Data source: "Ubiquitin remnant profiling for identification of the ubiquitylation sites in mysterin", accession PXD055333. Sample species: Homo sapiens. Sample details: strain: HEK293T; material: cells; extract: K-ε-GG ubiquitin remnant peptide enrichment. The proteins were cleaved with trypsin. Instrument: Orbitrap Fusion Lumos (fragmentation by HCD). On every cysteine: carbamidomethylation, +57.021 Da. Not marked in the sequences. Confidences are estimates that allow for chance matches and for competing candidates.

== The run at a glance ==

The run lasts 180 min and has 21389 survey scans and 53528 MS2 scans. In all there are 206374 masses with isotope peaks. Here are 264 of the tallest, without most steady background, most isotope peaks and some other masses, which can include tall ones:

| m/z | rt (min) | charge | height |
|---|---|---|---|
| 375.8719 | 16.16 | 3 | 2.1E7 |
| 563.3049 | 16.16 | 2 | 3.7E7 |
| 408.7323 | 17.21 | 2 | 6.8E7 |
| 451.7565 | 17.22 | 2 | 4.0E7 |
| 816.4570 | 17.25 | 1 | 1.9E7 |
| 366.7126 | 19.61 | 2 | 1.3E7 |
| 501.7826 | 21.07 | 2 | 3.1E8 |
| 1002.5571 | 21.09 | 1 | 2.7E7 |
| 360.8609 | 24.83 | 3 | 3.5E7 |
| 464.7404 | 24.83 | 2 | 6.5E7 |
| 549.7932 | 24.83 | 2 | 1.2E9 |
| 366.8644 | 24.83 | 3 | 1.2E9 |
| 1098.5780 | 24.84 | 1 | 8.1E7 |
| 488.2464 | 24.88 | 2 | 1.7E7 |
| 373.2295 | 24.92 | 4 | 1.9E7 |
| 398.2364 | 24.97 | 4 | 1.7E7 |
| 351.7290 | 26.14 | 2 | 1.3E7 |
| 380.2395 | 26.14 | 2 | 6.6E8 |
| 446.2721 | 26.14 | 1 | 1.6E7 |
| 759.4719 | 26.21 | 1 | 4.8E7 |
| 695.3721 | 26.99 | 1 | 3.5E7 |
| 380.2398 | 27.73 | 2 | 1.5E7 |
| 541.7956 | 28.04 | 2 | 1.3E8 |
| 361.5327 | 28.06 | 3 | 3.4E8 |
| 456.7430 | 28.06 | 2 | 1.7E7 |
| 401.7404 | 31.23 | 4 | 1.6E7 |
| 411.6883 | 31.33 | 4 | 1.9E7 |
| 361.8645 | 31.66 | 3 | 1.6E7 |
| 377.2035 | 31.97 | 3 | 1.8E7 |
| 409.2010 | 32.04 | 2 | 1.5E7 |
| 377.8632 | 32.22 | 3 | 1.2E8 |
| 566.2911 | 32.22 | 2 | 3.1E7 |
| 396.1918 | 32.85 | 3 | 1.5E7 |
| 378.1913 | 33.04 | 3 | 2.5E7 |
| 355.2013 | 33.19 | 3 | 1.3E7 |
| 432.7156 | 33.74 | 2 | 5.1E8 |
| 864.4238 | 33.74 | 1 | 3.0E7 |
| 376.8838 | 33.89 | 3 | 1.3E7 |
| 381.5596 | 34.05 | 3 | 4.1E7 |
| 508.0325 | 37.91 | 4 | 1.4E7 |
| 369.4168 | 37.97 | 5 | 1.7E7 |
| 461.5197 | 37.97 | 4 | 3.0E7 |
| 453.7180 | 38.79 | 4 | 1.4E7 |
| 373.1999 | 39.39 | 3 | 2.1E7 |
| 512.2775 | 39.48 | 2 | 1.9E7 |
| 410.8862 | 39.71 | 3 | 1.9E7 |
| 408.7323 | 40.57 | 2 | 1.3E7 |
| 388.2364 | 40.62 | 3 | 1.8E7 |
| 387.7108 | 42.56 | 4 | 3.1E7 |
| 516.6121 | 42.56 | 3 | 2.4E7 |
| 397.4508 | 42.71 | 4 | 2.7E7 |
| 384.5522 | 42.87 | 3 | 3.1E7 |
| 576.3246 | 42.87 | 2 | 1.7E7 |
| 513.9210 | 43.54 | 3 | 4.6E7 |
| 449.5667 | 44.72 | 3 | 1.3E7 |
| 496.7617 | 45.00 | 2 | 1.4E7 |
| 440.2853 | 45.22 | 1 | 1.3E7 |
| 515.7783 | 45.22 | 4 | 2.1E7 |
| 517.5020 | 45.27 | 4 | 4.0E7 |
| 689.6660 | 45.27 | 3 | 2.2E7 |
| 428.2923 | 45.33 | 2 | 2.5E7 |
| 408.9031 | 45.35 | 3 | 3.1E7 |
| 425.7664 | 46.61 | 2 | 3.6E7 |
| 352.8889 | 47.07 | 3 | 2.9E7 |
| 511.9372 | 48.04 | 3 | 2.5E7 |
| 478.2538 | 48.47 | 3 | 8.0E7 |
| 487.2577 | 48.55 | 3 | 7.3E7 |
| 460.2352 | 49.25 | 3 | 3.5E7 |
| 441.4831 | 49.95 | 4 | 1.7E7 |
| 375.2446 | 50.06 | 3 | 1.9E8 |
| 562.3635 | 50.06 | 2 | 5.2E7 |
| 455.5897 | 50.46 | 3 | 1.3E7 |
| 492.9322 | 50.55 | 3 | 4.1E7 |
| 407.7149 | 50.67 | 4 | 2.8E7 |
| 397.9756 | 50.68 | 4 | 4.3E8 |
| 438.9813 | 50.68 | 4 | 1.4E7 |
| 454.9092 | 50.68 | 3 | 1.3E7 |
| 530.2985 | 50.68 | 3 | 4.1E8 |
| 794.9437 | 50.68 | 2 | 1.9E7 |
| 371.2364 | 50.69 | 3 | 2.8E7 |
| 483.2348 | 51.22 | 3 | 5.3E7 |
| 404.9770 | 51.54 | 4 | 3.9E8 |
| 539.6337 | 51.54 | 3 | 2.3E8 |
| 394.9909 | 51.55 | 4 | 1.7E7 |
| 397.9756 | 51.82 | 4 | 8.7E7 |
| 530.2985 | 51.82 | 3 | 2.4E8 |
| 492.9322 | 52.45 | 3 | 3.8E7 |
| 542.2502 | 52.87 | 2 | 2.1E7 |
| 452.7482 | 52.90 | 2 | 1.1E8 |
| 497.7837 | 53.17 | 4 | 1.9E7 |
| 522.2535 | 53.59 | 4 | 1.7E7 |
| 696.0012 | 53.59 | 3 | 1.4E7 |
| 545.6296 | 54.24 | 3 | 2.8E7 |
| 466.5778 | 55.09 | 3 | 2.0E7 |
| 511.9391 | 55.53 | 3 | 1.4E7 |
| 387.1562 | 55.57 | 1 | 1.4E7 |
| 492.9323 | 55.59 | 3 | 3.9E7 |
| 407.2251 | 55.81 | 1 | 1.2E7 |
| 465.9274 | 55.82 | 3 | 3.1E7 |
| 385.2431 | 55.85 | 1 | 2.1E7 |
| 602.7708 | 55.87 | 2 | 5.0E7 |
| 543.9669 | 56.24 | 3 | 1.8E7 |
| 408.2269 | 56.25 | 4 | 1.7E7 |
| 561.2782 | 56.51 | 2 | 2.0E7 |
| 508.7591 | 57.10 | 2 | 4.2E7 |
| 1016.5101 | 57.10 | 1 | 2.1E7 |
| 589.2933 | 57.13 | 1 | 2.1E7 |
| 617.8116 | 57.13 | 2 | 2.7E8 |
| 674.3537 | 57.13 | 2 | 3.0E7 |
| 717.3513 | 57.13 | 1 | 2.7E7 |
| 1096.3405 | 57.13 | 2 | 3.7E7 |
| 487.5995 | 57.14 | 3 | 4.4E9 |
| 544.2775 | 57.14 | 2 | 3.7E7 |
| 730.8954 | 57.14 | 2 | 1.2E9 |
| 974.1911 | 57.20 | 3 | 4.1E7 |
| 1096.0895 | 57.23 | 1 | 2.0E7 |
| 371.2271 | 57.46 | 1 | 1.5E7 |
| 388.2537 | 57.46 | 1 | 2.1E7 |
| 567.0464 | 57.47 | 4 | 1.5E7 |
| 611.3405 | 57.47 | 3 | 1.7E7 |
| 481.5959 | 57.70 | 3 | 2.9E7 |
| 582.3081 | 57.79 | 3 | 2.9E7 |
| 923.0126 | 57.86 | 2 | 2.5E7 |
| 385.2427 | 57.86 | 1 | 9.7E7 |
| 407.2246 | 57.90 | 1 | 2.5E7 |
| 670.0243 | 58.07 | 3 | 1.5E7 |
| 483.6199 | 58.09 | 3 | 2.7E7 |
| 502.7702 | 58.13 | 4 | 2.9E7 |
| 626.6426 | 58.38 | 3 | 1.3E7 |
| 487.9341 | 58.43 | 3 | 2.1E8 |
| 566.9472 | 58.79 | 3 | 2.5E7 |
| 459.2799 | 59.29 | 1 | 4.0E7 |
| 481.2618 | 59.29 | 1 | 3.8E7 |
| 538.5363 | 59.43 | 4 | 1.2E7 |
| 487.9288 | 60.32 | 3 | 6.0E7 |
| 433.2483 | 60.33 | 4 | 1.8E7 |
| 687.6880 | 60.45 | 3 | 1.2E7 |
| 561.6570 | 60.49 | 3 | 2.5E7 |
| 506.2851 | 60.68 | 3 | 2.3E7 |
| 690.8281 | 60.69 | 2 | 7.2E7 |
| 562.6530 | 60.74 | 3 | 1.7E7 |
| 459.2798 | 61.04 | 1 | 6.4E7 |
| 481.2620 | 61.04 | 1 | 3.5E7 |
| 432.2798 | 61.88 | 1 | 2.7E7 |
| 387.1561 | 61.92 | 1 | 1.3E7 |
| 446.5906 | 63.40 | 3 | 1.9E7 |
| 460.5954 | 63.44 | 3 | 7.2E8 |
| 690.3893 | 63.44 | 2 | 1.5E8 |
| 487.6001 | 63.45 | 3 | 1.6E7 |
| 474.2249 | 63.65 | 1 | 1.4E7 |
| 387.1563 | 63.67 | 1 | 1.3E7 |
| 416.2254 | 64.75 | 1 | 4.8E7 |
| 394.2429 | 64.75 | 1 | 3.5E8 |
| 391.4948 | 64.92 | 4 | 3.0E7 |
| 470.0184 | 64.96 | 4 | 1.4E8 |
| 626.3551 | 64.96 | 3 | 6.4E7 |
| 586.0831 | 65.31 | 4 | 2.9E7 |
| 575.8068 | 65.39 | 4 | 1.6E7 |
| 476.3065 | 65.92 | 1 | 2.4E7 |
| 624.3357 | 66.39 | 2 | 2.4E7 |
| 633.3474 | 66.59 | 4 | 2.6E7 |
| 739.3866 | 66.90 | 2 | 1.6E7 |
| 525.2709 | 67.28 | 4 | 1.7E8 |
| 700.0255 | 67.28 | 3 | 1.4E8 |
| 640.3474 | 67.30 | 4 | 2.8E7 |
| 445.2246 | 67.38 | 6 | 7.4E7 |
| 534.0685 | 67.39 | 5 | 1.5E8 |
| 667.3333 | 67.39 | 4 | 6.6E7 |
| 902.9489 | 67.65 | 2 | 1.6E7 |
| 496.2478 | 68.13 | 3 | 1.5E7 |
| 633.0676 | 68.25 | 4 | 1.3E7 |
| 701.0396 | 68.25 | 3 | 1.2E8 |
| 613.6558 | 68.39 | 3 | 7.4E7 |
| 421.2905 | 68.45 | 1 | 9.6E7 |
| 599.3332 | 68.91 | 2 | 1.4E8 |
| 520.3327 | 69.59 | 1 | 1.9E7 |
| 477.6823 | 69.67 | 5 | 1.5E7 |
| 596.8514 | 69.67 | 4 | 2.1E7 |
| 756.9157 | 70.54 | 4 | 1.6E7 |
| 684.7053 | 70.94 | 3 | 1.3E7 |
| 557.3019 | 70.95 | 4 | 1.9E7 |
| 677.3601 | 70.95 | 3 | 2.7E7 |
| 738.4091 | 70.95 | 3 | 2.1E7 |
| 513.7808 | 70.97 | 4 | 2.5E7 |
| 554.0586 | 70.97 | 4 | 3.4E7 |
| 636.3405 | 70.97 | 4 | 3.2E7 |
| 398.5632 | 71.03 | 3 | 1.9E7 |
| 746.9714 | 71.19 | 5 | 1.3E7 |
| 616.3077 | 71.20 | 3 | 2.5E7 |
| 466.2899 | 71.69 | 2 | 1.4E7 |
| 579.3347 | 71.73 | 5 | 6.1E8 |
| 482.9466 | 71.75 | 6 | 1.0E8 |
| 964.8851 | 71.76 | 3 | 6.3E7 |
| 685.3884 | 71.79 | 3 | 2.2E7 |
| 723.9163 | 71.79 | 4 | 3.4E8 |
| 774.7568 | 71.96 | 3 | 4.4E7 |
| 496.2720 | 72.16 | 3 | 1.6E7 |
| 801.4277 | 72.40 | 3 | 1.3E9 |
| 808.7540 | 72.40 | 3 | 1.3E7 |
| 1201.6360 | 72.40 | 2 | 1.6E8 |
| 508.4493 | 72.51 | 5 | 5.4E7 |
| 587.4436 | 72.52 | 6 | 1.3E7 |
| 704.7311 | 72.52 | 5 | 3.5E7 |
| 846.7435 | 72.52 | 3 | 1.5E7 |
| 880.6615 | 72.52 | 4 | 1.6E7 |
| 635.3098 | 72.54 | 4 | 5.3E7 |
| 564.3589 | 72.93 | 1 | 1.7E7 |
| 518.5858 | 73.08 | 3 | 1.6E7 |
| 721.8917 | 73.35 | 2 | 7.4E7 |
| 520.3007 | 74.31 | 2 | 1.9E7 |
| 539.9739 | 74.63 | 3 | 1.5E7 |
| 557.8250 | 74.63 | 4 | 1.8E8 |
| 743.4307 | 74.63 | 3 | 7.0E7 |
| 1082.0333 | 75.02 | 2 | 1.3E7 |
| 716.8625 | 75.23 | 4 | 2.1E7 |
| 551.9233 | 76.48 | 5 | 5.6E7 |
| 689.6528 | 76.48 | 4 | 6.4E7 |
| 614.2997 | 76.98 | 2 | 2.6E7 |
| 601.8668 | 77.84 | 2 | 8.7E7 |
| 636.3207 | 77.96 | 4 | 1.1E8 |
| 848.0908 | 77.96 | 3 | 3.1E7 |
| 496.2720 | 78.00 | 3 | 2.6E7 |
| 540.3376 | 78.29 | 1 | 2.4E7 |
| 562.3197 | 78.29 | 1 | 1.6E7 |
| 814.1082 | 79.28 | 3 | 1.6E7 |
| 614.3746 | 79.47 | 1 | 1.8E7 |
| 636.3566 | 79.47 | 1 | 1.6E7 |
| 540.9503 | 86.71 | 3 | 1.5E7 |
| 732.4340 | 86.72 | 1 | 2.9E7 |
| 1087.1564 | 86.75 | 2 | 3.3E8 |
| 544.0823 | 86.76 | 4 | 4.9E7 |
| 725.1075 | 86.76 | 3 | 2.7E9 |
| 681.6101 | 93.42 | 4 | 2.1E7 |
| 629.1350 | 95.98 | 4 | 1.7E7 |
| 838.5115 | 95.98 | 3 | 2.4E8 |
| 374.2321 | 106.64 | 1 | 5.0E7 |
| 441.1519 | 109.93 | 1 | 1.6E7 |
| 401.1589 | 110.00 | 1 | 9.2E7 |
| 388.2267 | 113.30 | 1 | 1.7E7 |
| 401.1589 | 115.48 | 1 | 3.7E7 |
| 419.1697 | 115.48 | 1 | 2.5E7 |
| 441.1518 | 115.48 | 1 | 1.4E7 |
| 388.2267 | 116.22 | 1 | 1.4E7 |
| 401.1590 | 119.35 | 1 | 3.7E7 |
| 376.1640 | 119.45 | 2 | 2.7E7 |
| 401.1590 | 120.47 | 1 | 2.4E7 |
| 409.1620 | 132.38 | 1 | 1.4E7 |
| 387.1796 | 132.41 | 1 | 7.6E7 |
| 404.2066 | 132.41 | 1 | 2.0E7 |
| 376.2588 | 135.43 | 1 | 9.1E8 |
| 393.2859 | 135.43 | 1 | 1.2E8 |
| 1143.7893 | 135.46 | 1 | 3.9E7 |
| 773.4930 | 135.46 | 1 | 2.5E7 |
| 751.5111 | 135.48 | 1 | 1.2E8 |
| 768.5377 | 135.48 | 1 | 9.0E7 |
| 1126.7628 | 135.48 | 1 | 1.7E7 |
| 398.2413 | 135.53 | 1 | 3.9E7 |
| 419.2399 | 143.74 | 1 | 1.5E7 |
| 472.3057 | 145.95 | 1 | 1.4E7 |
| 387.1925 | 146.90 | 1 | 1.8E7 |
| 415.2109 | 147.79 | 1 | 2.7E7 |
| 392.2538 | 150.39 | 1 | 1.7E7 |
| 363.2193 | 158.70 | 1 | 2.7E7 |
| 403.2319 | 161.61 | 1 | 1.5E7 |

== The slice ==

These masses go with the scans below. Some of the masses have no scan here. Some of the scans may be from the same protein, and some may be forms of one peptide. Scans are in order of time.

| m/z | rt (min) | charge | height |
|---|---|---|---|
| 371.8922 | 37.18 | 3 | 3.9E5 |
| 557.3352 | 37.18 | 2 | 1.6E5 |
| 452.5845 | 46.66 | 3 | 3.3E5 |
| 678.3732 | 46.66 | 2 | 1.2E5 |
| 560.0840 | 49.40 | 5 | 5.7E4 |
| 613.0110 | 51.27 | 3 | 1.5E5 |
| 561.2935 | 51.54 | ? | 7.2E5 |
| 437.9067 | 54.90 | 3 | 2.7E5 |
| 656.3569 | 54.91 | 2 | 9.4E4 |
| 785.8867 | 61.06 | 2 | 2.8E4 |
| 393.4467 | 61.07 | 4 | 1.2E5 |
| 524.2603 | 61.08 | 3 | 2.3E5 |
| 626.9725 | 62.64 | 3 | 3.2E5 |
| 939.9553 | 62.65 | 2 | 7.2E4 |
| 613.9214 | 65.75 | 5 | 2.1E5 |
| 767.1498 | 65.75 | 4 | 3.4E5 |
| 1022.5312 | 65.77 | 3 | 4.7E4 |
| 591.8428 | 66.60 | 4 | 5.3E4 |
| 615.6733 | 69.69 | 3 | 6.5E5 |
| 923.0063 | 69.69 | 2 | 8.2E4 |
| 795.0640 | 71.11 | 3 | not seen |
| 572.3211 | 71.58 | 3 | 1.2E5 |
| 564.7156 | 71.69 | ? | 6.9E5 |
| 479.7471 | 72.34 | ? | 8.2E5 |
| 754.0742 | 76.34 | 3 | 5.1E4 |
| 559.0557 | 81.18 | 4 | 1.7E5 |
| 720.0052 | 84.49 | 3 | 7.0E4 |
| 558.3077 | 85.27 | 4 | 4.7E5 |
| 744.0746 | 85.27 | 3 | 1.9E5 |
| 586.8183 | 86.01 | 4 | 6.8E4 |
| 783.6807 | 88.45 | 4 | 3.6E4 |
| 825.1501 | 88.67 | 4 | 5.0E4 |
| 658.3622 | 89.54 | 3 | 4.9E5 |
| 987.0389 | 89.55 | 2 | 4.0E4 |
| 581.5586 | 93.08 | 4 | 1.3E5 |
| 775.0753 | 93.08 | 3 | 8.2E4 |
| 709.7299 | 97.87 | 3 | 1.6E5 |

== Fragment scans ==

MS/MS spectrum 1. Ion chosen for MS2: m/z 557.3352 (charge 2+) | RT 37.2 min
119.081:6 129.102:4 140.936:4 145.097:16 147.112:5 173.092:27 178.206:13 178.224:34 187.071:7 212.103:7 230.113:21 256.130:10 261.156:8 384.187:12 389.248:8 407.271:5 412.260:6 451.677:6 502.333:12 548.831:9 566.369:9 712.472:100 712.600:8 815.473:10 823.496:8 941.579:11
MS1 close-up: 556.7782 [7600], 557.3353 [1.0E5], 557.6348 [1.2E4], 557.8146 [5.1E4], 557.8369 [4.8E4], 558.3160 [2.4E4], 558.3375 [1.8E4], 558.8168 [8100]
ID: TATQPLLK(gg)K [high]
Source protein: Solute carrier family 12 member 2 (SLC12A2, P55011)
Labelled peaks:
119.081 6 ?
129.102 4 y1-H2O
140.936 4 ?
145.097 16 a2
147.112 5 y1
173.092 27 b2
178.206 13 ?
178.224 34 ?
187.071 7 ?
212.103 7 int. TQ-H2O
230.113 21 int. TQ
256.130 10 b3-H2O
261.156 8 ?
384.187 12 b4-H2O
389.248 8 y2
407.271 5 ?
412.260 6 y6-NH3²⁺
451.677 6 ?
502.333 12 y3
548.831 9 ?
566.369 9 ?
712.472 100 y5
712.600 8 ?
815.473 10 ?
823.496 8 y6-NH3
941.579 11 y7

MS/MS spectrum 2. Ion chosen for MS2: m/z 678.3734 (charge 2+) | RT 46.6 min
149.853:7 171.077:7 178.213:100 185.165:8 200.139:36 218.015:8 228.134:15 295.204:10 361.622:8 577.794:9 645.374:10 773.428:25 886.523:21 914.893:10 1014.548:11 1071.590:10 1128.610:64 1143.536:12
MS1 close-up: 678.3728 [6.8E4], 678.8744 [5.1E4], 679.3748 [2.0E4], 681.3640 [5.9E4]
ID: NIGGQIQEK(gg)VR [high]
Source protein: Protein unc-45 homolog A (UNC45A, Q9H3U1)
Labelled peaks:
149.853 7 ?
171.077 7 ?
178.213 100 ?
185.165 8 ?
200.139 36 a2
218.015 8 ?
228.134 15 b2
295.204 10 ?
361.622 8 ?
577.794 9 ?
645.374 10 y4
773.428 25 y5
886.523 21 ?
914.893 10 ?
1014.548 11 ?
1071.590 10 y8
1128.610 64 y9
1143.536 12 ?

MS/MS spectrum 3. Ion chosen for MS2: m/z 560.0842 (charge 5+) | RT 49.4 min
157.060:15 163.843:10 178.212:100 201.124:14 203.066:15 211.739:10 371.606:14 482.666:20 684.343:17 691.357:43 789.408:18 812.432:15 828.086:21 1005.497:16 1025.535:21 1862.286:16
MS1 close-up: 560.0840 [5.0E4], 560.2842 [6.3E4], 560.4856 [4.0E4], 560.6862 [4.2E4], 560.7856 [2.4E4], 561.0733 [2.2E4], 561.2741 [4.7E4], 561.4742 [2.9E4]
ID: SDLDTSKPLSEK(gg)PITHKVEEEDGK [low]
Source protein: Solute carrier family 12 member 2 (SLC12A2, P55011), if the peptide is right
Labelled peaks:
157.060 15 ?
163.843 10 ?
178.212 100 ?
201.124 14 ?
203.066 15 b2
211.739 10 ?
371.606 14 ?
482.666 20 ?
684.343 17 ?
691.357 43 y12²⁺
789.408 18 y20³⁺
812.432 15 y13²⁺
828.086 21 ?
1005.497 16 ?
1025.535 21 y17²⁺
1862.286 16 ?

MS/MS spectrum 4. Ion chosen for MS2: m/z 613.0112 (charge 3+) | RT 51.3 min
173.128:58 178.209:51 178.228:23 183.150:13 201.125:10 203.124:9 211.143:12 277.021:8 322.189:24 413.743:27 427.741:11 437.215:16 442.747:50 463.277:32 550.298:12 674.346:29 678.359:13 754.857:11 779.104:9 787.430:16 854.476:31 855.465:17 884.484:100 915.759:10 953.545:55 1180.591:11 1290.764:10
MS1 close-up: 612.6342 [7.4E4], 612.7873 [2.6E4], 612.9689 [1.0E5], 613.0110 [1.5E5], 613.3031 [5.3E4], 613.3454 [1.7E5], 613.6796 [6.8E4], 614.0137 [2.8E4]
ID: KESK(gg)GPIVPLNVADQK [low]; K(gg)ESKGPIVPLNVADQK [low]
Positional isomers that this scan does not fully resolve.
Source protein: Solute carrier family 12 member 2 (SLC12A2, P55011)
Labelled peaks, taking the likeliest candidate:
173.128 58 ?
178.209 51 ?
178.228 23 ?
183.150 13 int. PI-CO
201.125 10 ?
203.124 9 ?
211.143 12 int. PI
277.021 8 ?
322.189 24 ?
413.743 27 ?
427.741 11 b7²⁺
437.215 16 ?
442.747 50 y8²⁺
463.277 32 ?
550.298 12 ?
674.346 29 y6
678.359 13 ?
754.857 11 ?
779.104 9 ?
787.430 16 y7
854.476 31 b7
855.465 17 ?
884.484 100 y8
915.759 10 ?
953.545 55 b8
1180.591 11 ?
1290.764 10 ?

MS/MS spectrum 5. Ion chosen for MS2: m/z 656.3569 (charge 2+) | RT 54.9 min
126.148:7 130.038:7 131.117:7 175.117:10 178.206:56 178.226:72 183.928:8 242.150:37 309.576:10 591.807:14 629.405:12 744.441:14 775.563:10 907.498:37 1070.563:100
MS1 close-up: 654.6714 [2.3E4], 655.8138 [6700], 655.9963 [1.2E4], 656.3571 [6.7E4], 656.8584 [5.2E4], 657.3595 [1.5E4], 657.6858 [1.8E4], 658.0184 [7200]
ID: LQYYDK(gg)VLR [high]
Source protein: Nuclear pore complex protein Nup160 (NUP160, Q12769)
Labelled peaks:
126.148 7 ?
130.038 7 ?
131.117 7 ?
175.117 10 y1
178.206 56 ?
178.226 72 ?
183.928 8 ?
242.150 37 b2
309.576 10 ?
591.807 14 ?
629.405 12 y4
744.441 14 y5
775.563 10 ?
907.498 37 y6
1070.563 100 y7

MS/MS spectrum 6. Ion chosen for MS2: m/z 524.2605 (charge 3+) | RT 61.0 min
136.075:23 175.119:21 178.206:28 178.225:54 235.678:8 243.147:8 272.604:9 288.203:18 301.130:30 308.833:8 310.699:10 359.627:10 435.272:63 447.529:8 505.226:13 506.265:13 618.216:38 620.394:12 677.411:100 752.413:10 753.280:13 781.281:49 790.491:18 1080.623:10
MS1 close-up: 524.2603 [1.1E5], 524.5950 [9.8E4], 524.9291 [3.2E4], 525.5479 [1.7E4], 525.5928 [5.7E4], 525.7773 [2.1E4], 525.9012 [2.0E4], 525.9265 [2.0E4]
ID: YHSDDYIK(gg)FLR [high]
Source protein: Histone deacetylase 1 (HDAC1, Q13547)
Labelled peaks:
136.075 23 immonium Y
175.119 21 y1
178.206 28 ?
178.225 54 ?
235.678 8 ?
243.147 8 ?
272.604 9 ?
288.203 18 y2
301.130 30 b2
308.833 8 ?
310.699 10 ?
359.627 10 ?
435.272 63 y3
447.529 8 ?
505.226 13 ?
506.265 13 ?
618.216 38 b5
620.394 12 ?
677.411 100 y4
752.413 10 ?
753.280 13 a6
781.281 49 b6
790.491 18 y5
1080.623 10 ?

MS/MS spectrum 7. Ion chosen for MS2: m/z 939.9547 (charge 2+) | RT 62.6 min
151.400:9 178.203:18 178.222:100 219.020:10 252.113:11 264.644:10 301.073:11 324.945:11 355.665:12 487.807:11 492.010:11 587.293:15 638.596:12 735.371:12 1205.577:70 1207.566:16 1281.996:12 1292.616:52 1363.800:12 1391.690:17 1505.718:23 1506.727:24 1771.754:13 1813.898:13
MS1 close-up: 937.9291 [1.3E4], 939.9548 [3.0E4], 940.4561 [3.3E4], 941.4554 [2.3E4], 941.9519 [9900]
ID: K(gg)MNVSPDVNYEELAR [fairly high]
Source protein: 26S proteasome regulatory subunit 6A (PSMC3, P17980)
Labelled peaks:
151.400 9 ?
178.203 18 ?
178.222 100 ?
219.020 10 ?
252.113 11 ?
264.644 10 ?
301.073 11 ?
324.945 11 ?
355.665 12 ?
487.807 11 ?
492.010 11 ?
587.293 15 b4
638.596 12 ?
735.371 12 ?
1205.577 70 y10
1207.566 16 ?
1281.996 12 ?
1292.616 52 y11
1363.800 12 ?
1391.690 17 y12
1505.718 23 y13
1506.727 24 y13 iso1
1771.754 13 ?
1813.898 13 ?

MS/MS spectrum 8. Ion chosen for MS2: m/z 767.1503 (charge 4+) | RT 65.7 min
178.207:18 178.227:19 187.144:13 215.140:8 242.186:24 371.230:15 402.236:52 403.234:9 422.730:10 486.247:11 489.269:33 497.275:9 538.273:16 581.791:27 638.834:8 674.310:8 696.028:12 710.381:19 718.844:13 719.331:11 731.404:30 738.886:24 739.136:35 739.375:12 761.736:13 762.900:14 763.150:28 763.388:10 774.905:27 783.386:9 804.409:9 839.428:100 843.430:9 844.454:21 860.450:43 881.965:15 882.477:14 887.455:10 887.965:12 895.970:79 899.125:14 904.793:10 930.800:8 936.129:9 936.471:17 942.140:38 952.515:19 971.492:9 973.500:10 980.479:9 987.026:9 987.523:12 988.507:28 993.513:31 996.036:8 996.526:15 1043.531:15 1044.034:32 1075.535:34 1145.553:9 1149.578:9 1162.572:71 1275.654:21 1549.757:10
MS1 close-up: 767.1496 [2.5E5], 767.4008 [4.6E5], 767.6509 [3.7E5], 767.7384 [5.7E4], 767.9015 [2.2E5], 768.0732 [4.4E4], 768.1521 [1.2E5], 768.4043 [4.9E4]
ID: LKEGLDISHLQGQEELLSSQEK(gg)SPGTK [high]
Source protein: Solute carrier family 12 member 2 (SLC12A2, P55011)
Labelled peaks:
178.207 18 ?
178.227 19 ?
187.144 13 ?
215.140 8 ?
242.186 24 b2
371.230 15 b3
402.236 52 y4
403.234 9 ?
422.730 10 ?
486.247 11 y8-NH3²⁺
489.269 33 y5
497.275 9 b9²⁺
538.273 16 y9²⁺
581.791 27 y10²⁺
638.834 8 ?
674.310 8 ?
696.028 12 ?
710.381 19 b13²⁺
718.844 13 ?
719.331 11 ?
731.404 30 y6
738.886 24 ?
739.136 35 ?
739.375 12 ?
761.736 13 ?
762.900 14 precursor-NH3⁴⁺
763.150 28 precursor-NH3⁴⁺ iso1
763.388 10 ?
774.905 27 b14²⁺
783.386 9 ?
804.409 9 ?
839.428 100 b15²⁺
843.430 9 y7-NH3
844.454 21 ?
860.450 43 y7
881.965 15 ?
882.477 14 ?
887.455 10 b16-NH3²⁺
887.965 12 b16-NH3²⁺ iso1
895.970 79 b16²⁺
899.125 14 y24³⁺
904.793 10 ?
930.800 8 ?
936.129 9 ?
936.471 17 ?
942.140 38 y25³⁺
952.515 19 b17²⁺
971.492 9 y8-NH3
973.500 10 ?
980.479 9 y17²⁺
987.026 9 b18-H2O²⁺
987.523 12 b18-NH3²⁺
988.507 28 y8
993.513 31 ?
996.036 8 b18²⁺
996.526 15 ?
1043.531 15 ?
1044.034 32 ?
1075.535 34 y9
1145.553 9 y10-NH3
1149.578 9 ?
1162.572 71 y10
1275.654 21 y11
1549.757 10 ?

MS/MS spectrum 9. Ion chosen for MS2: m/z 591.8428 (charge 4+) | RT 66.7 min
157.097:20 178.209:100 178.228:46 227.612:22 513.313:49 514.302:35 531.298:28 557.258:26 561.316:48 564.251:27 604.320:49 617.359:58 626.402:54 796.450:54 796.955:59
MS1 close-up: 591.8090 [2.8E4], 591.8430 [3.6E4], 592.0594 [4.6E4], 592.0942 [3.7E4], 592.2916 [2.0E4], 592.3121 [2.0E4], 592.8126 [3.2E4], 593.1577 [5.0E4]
ID: RGSVLLFPSRPGLLK(gg)DPGVGGK [low]
Source protein: tRNA (34-2'-O)-methyltransferase regulator WDR6 (WDR6, Q9NNW5), if the peptide is right
Labelled peaks:
157.097 20 int. GV
178.209 100 ?
178.228 46 ?
227.612 22 ?
513.313 49 b5
514.302 35 y6
531.298 28 y15³⁺
557.258 26 ?
561.316 48 ?
564.251 27 ?
604.320 49 ?
617.359 58 y12-H2O²⁺
626.402 54 b6
796.450 54 y15²⁺
796.955 59 y15²⁺ iso1

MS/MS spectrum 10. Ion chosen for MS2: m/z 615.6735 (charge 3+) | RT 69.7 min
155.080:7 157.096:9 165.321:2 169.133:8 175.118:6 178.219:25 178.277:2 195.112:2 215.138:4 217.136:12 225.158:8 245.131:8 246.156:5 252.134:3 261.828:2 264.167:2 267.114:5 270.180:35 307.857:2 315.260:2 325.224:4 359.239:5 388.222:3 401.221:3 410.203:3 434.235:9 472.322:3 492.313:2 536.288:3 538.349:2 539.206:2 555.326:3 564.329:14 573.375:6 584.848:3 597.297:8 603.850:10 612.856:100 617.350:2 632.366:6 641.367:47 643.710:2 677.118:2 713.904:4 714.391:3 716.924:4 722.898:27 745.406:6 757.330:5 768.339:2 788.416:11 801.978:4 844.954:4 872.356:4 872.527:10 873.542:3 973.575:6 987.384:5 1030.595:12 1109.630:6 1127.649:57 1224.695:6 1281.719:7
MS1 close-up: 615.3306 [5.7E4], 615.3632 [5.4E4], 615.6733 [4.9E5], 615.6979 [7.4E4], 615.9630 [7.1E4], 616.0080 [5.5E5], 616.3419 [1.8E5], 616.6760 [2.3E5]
ID: GVLMYGPPGTGK(gg)TLLAR [high]
Source protein: 26S proteasome regulatory subunit 6A (PSMC3, P17980)
Labelled peaks:
155.080 7 int. GP
157.096 9 b2
165.321 2 ?
169.133 8 ?
175.118 6 y1
178.219 25 ?
178.277 2 ?
195.112 2 int. PP
215.138 4 int. TL
217.136 12 int. LM-CO
225.158 8 ?
245.131 8 int. LM
246.156 5 y2
252.134 3 int. GPP
261.828 2 ?
264.167 2 ?
267.114 5 ?
270.180 35 b3
307.857 2 ?
315.260 2 ?
325.224 4 ?
359.239 5 y3
388.222 3 ?
401.221 3 b4
410.203 3 int. PPGTG
434.235 9 ?
472.322 3 y4
492.313 2 ?
536.288 3 ?
538.349 2 ?
539.206 2 ?
555.326 3 y10-H2O²⁺
564.329 14 y10²⁺
573.375 6 y5
584.848 3 ?
597.297 8 ?
603.850 10 y11-H2O²⁺
612.856 100 y11²⁺
617.350 2 ?
632.366 6 y12-H2O²⁺
641.367 47 y12²⁺
643.710 2 ?
677.118 2 ?
713.904 4 ?
714.391 3 y13-NH3²⁺
716.924 4 ?
722.898 27 y13²⁺
745.406 6 ?
757.330 5 ?
768.339 2 ?
788.416 11 y14²⁺
801.978 4 ?
844.954 4 y15²⁺
872.356 4 ?
872.527 10 y7
873.542 3 ?
973.575 6 y8
987.384 5 ?
1030.595 12 y9
1109.630 6 y10-H2O
1127.649 57 y10
1224.695 6 y11
1281.719 7 y12
Likely interfering peptide: KLLMMAGIDDCYTSAR, 3+, precursor 615.63. Ions: 434.235: y4; 597.297: y5; 617.350: b5; 745.406: b7; 757.330: y6; 872.356: y7; 987.384: y8

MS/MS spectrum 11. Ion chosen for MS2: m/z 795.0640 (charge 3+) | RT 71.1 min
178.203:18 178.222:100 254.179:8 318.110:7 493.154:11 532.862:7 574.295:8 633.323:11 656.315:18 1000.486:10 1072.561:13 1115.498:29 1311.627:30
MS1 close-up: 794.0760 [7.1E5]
ID: ASEVLK(gg)SSGVPVDGFYTEEVR [low]
Source protein: Cancer-related nucleoside-triphosphatase (NTPCR, Q9BSD7), if the peptide is right
Labelled peaks:
178.203 18 ?
178.222 100 ?
254.179 8 ?
318.110 7 ?
493.154 11 ?
532.862 7 ?
574.295 8 ?
633.323 11 y5
656.315 18 y11²⁺
1000.486 10 y8
1072.561 13 b10
1115.498 29 y9
1311.627 30 y11

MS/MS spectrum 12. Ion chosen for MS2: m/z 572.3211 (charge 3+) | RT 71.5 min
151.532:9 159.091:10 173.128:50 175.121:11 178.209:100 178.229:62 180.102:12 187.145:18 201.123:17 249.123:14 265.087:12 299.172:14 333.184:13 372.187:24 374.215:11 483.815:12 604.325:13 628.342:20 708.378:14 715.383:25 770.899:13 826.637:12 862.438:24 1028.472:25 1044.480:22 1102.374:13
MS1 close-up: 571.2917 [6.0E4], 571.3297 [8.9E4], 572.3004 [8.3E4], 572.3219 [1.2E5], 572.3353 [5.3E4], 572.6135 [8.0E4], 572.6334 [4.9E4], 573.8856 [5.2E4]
ID: SLSPLIK(gg)FSPVEQR [fairly high]
Source protein: HAUS augmin-like complex subunit 6 (HAUS6, Q7Z4H7)
Labelled peaks:
151.532 9 ?
159.091 10 ?
173.128 50 a2
175.121 11 y1
178.209 100 ?
178.229 62 ?
180.102 12 ?
187.145 18 ?
201.123 17 b2
249.123 14 ?
265.087 12 ?
299.172 14 ?
333.184 13 ?
372.187 24 ?
374.215 11 ?
483.815 12 ?
604.325 13 ?
628.342 20 y5
708.378 14 ?
715.383 25 y6
770.899 13 ?
826.637 12 ?
862.438 24 y7
1028.472 25 ?
1044.480 22 ?
1102.374 13 ?

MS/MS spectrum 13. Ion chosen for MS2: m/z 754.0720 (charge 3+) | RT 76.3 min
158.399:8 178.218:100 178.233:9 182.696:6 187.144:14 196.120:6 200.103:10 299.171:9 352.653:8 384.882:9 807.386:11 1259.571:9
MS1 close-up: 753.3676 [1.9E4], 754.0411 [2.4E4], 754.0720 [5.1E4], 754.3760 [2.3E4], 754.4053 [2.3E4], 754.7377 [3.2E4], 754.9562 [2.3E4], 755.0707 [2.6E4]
ID: AQVLMLTGK(gg)ALNVTPDYSPK [low]
Source protein: Tetratricopeptide repeat protein 5 (TTC5, Q8N0Z6), if the peptide is right
Labelled peaks:
158.399 8 ?
178.218 100 ?
178.233 9 ?
182.696 6 ?
187.144 14 ?
196.120 6 ?
200.103 10 b2
299.171 9 b3
352.653 8 ?
384.882 9 ?
807.386 11 y7
1259.571 9 ?

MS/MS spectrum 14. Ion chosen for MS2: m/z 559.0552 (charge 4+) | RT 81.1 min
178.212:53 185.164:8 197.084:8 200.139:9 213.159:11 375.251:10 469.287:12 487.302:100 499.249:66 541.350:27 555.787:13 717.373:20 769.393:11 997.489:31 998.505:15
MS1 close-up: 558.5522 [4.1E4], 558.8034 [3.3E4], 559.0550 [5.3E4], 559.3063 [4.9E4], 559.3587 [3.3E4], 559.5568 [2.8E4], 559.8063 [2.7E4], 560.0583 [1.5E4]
ID: QIQELVEAIVLPMNHK(gg)EK [low]
Source protein: 26S proteasome regulatory subunit 6A (PSMC3, P17980), if the peptide is right
Labelled peaks:
178.212 53 ?
185.164 8 ?
197.084 8 ?
200.139 9 ?
213.159 11 ?
375.251 10 ?
469.287 12 ?
487.302 100 ?
499.249 66 b4
541.350 27 ?
555.787 13 y8²⁺
717.373 20 ?
769.393 11 y5
997.489 31 y7
998.505 15 ?

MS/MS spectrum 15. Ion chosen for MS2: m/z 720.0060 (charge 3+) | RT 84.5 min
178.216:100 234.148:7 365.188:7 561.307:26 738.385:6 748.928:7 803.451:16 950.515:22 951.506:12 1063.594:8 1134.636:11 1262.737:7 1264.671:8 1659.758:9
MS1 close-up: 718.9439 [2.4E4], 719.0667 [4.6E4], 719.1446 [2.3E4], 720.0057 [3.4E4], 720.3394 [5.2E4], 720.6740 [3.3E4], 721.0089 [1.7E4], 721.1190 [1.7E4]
ID: DGIDDESYEAIFK(gg)PVMSK [fairly high]
Source protein: Histone deacetylase 1 (HDAC1, Q13547)
Labelled peaks:
178.216 100 ?
234.148 7 y2
365.188 7 y3
561.307 26 y5
738.385 6 ?
748.928 7 ?
803.451 16 y6
950.515 22 y7
951.506 12 ?
1063.594 8 y8
1134.636 11 y9
1262.737 7 ?
1264.671 8 ?
1659.758 9 ?

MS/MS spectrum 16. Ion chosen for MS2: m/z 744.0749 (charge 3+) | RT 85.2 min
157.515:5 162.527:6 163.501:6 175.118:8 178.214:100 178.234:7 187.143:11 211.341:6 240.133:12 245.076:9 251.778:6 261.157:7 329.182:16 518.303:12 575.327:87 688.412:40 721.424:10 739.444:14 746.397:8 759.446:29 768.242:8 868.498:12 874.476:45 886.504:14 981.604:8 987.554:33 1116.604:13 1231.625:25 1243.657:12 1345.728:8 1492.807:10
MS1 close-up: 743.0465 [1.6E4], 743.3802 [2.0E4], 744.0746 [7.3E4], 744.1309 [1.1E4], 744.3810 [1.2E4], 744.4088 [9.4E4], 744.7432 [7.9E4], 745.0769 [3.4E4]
ID: EKAPSIIFIDELDAIGTK(gg)R [high]
Source protein: 26S proteasome regulatory subunit 6A (PSMC3, P17980)
Labelled peaks:
157.515 5 ?
162.527 6 ?
163.501 6 ?
175.118 8 y1
178.214 100 ?
178.234 7 ?
187.143 11 ?
211.341 6 ?
240.133 12 b2-H2O
245.076 9 int. DE
251.778 6 ?
261.157 7 int. IF
329.182 16 b3
518.303 12 y3
575.327 87 y4
688.412 40 y5
721.424 10 b7-H2O
739.444 14 b7
746.397 8 y12²⁺
759.446 29 y6
768.242 8 ?
868.498 12 b8-H2O
874.476 45 y7
886.504 14 b8
981.604 8 ?
987.554 33 y8
1116.604 13 y9
1231.625 25 y10
1243.657 12 b11
1345.728 8 ?
1492.807 10 ?

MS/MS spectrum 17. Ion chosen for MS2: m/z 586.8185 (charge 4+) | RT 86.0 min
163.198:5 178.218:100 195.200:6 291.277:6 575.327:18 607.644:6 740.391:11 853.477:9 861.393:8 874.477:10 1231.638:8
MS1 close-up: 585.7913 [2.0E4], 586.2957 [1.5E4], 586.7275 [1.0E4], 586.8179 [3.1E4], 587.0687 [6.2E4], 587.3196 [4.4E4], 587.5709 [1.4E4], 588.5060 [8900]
ID: EK(gg)APSIIFIDELDAIGTK(gg)R [very low]
Source protein: 26S proteasome regulatory subunit 6A (PSMC3, P17980), if the peptide is right
Labelled peaks:
163.198 5 ?
178.218 100 ?
195.200 6 ?
291.277 6 ?
575.327 18 y4
607.644 6 ?
740.391 11 b6
853.477 9 b7
861.393 8 ?
874.477 10 y7
1231.638 8 y10

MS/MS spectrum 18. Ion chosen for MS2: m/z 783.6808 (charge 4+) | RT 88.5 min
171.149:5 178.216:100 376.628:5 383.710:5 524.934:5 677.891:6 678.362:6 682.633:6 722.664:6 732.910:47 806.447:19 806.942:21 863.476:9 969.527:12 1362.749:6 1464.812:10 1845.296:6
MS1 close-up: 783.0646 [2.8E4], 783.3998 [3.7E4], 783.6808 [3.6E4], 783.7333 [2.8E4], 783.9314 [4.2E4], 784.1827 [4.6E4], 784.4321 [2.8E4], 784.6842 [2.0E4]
ID: VVPINTPTAAVDQTLFPGK(gg)VHSLSWALR [low]
Source protein: tRNA (34-2'-O)-methyltransferase regulator WDR6 (WDR6, Q9NNW5), if the peptide is right
Labelled peaks:
171.149 5 a2
178.216 100 ?
376.628 5 ?
383.710 5 ?
524.934 5 ?
677.891 6 ?
678.362 6 ?
682.633 6 ?
722.664 6 ?
732.910 47 y12²⁺
806.447 19 y13²⁺
806.942 21 y13²⁺ iso1
863.476 9 ?
969.527 12 y8
1362.749 6 ?
1464.812 10 y12
1845.296 6 ?

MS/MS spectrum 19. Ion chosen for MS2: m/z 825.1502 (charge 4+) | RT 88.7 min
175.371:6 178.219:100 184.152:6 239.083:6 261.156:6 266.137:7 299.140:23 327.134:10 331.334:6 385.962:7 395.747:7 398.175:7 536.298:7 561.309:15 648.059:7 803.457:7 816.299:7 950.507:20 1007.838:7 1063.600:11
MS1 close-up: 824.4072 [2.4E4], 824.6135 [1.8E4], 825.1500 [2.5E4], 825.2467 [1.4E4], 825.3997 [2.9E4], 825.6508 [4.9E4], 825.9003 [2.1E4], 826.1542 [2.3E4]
Against scan 15, this peptide measures about 1139.58 Da heavier. Shared peaks include that scan's y5, y6, y7 and y8.
ID: YYAVNYPLRDGIDDESYEAIFK(gg)PVMSK [low]
Source protein: Histone deacetylase 1 (HDAC1, Q13547), if the peptide is right
Labelled peaks:
175.371 6 ?
178.219 100 ?
184.152 6 ?
239.083 6 ?
261.156 6 ?
266.137 7 ?
299.140 23 a2
327.134 10 b2
331.334 6 ?
385.962 7 ?
395.747 7 ?
398.175 7 b3
536.298 7 ?
561.309 15 y5
648.059 7 ?
803.457 7 y6
816.299 7 ?
950.507 20 y7
1007.838 7 ?
1063.600 11 y8

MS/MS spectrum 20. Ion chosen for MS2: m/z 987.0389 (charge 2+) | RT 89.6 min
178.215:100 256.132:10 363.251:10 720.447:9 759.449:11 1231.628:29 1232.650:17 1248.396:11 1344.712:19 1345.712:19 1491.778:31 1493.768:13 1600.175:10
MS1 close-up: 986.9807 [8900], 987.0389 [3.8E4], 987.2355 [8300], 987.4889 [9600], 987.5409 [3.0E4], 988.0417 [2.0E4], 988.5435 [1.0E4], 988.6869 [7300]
ID: APSIIFIDELDAIGTK(gg)R [fairly high]
Source protein: 26S proteasome regulatory subunit 6A (PSMC3, P17980)
Labelled peaks:
178.215 100 ?
256.132 10 b3
363.251 10 ?
720.447 9 ?
759.449 11 y6
1231.628 29 y10
1232.650 17 ?
1248.396 11 ?
1344.712 19 y11
1345.712 19 y11 iso1
1491.778 31 y12
1493.768 13 ?
1600.175 10 ?

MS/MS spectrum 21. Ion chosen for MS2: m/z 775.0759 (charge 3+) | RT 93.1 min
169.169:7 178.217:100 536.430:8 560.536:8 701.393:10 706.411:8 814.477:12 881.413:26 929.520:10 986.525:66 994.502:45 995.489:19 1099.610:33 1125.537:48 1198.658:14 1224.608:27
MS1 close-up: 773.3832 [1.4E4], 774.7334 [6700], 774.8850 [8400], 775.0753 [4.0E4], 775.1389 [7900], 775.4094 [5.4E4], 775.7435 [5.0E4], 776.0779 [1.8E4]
ID: FRIDFSDIMVLGDINTK(gg)PK [fairly high]
Source protein: Solute carrier family 12 member 2 (SLC12A2, P55011)
Labelled peaks:
169.169 7 ?
178.217 100 ?
536.430 8 ?
560.536 8 ?
701.393 10 y5
706.411 8 ?
814.477 12 y6
881.413 26 b7
929.520 10 ?
986.525 66 y8
994.502 45 b8
995.489 19 ?
1099.610 33 y9
1125.537 48 b9
1198.658 14 ?
1224.608 27 b10

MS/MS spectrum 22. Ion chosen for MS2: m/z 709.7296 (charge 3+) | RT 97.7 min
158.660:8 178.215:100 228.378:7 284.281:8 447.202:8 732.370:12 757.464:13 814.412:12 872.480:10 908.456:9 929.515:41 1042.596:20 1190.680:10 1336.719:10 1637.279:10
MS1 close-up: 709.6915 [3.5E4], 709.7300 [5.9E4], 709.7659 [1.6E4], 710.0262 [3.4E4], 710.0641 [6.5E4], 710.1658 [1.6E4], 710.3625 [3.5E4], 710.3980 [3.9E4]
ID: LAGPQLVQMFIGDGAK(gg)LVR [low]
Source protein: 26S proteasome regulatory subunit 6A (PSMC3, P17980), if the peptide is right
Labelled peaks:
158.660 8 ?
178.215 100 ?
228.378 7 ?
284.281 8 ?
447.202 8 ?
732.370 12 ?
757.464 13 y6
814.412 12 ?
872.480 10 y7
908.456 9 ?
929.515 41 y8
1042.596 20 y9
1190.680 10 ?
1336.719 10 ?
1637.279 10 ?

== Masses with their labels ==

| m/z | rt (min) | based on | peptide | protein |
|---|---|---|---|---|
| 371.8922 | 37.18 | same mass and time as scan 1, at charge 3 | TATQPLLK(gg)K | SLC12A2 |
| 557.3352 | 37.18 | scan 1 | TATQPLLK(gg)K | SLC12A2 |
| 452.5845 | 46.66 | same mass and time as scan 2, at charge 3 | NIGGQIQEK(gg)VR | UNC45A |
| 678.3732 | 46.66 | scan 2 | NIGGQIQEK(gg)VR | UNC45A |
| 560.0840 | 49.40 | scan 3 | SDLDTSKPLSEK(gg)PITHKVEEEDGK (uncertain) | SLC12A2, if the peptide is right |
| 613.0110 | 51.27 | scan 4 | KESK(gg)GPIVPLNVADQK (site uncertain) | SLC12A2 |
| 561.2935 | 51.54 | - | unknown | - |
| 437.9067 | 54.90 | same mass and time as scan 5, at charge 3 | LQYYDK(gg)VLR | NUP160 |
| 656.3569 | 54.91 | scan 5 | LQYYDK(gg)VLR | NUP160 |
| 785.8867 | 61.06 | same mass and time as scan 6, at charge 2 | YHSDDYIK(gg)FLR | HDAC1 |
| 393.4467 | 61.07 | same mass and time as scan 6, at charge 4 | YHSDDYIK(gg)FLR | HDAC1 |
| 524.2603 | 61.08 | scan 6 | YHSDDYIK(gg)FLR | HDAC1 |
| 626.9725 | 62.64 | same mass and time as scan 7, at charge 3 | K(gg)MNVSPDVNYEELAR | PSMC3 |
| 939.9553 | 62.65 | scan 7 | K(gg)MNVSPDVNYEELAR | PSMC3 |
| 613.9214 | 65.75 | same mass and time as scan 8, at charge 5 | LKEGLDISHLQGQEELLSSQEK(gg)SPGTK | SLC12A2 |
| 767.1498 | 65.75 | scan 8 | LKEGLDISHLQGQEELLSSQEK(gg)SPGTK | SLC12A2 |
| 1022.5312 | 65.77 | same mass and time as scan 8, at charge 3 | LKEGLDISHLQGQEELLSSQEK(gg)SPGTK | SLC12A2 |
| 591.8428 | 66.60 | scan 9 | RGSVLLFPSRPGLLK(gg)DPGVGGK (uncertain) | WDR6, if the peptide is right |
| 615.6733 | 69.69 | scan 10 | GVLMYGPPGTGK(gg)TLLAR | PSMC3 |
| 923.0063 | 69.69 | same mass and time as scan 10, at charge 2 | GVLMYGPPGTGK(gg)TLLAR | PSMC3 |
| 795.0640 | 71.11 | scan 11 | ASEVLK(gg)SSGVPVDGFYTEEVR (uncertain) | NTPCR, if the peptide is right |
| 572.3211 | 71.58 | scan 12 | SLSPLIK(gg)FSPVEQR | HAUS6 |
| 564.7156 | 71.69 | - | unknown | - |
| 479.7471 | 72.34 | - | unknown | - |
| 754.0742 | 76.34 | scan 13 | AQVLMLTGK(gg)ALNVTPDYSPK (uncertain) | TTC5, if the peptide is right |
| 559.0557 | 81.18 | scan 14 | QIQELVEAIVLPMNHK(gg)EK (uncertain) | PSMC3, if the peptide is right |
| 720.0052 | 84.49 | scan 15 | DGIDDESYEAIFK(gg)PVMSK | HDAC1 |
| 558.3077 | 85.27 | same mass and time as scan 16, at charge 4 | EKAPSIIFIDELDAIGTK(gg)R | PSMC3 |
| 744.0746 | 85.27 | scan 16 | EKAPSIIFIDELDAIGTK(gg)R | PSMC3 |
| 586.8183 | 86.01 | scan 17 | EK(gg)APSIIFIDELDAIGTK(gg)R (only a guess) | PSMC3, if the peptide is right |
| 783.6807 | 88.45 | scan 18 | VVPINTPTAAVDQTLFPGK(gg)VHSLSWALR (uncertain) | WDR6, if the peptide is right |
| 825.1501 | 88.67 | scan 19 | YYAVNYPLRDGIDDESYEAIFK(gg)PVMSK (uncertain) | HDAC1, if the peptide is right |
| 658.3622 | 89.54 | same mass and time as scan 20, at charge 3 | APSIIFIDELDAIGTK(gg)R | PSMC3 |
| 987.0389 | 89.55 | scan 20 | APSIIFIDELDAIGTK(gg)R | PSMC3 |
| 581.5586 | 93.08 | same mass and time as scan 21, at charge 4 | FRIDFSDIMVLGDINTK(gg)PK | SLC12A2 |
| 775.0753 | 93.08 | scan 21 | FRIDFSDIMVLGDINTK(gg)PK | SLC12A2 |
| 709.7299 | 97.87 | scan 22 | LAGPQLVQMFIGDGAK(gg)LVR (uncertain) | PSMC3, if the peptide is right |

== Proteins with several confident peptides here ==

- Scans 1, 4, 8 and 21: 4 peptides of Solute carrier family 12 member 2 (SLC12A2, P55011). These scans cover residues 922-948, 984-1007 and 1079-1097 of its 1212 residues. Scan 3 may belong here too.
- Scans 6 and 15: 2 peptides of Histone deacetylase 1 (HDAC1, Q13547). These scans cover residues 67-77 and 230-247 of its 482 residues. Scan 19 may belong here too.
- Scans 7, 10, 16 and 20: 4 peptides of 26S proteasome regulatory subunit 6A (PSMC3, P17980). These scans cover residues 222-238, 277-295 and 372-386 of its 439 residues. Scans 14, 17 and 22 may belong here too.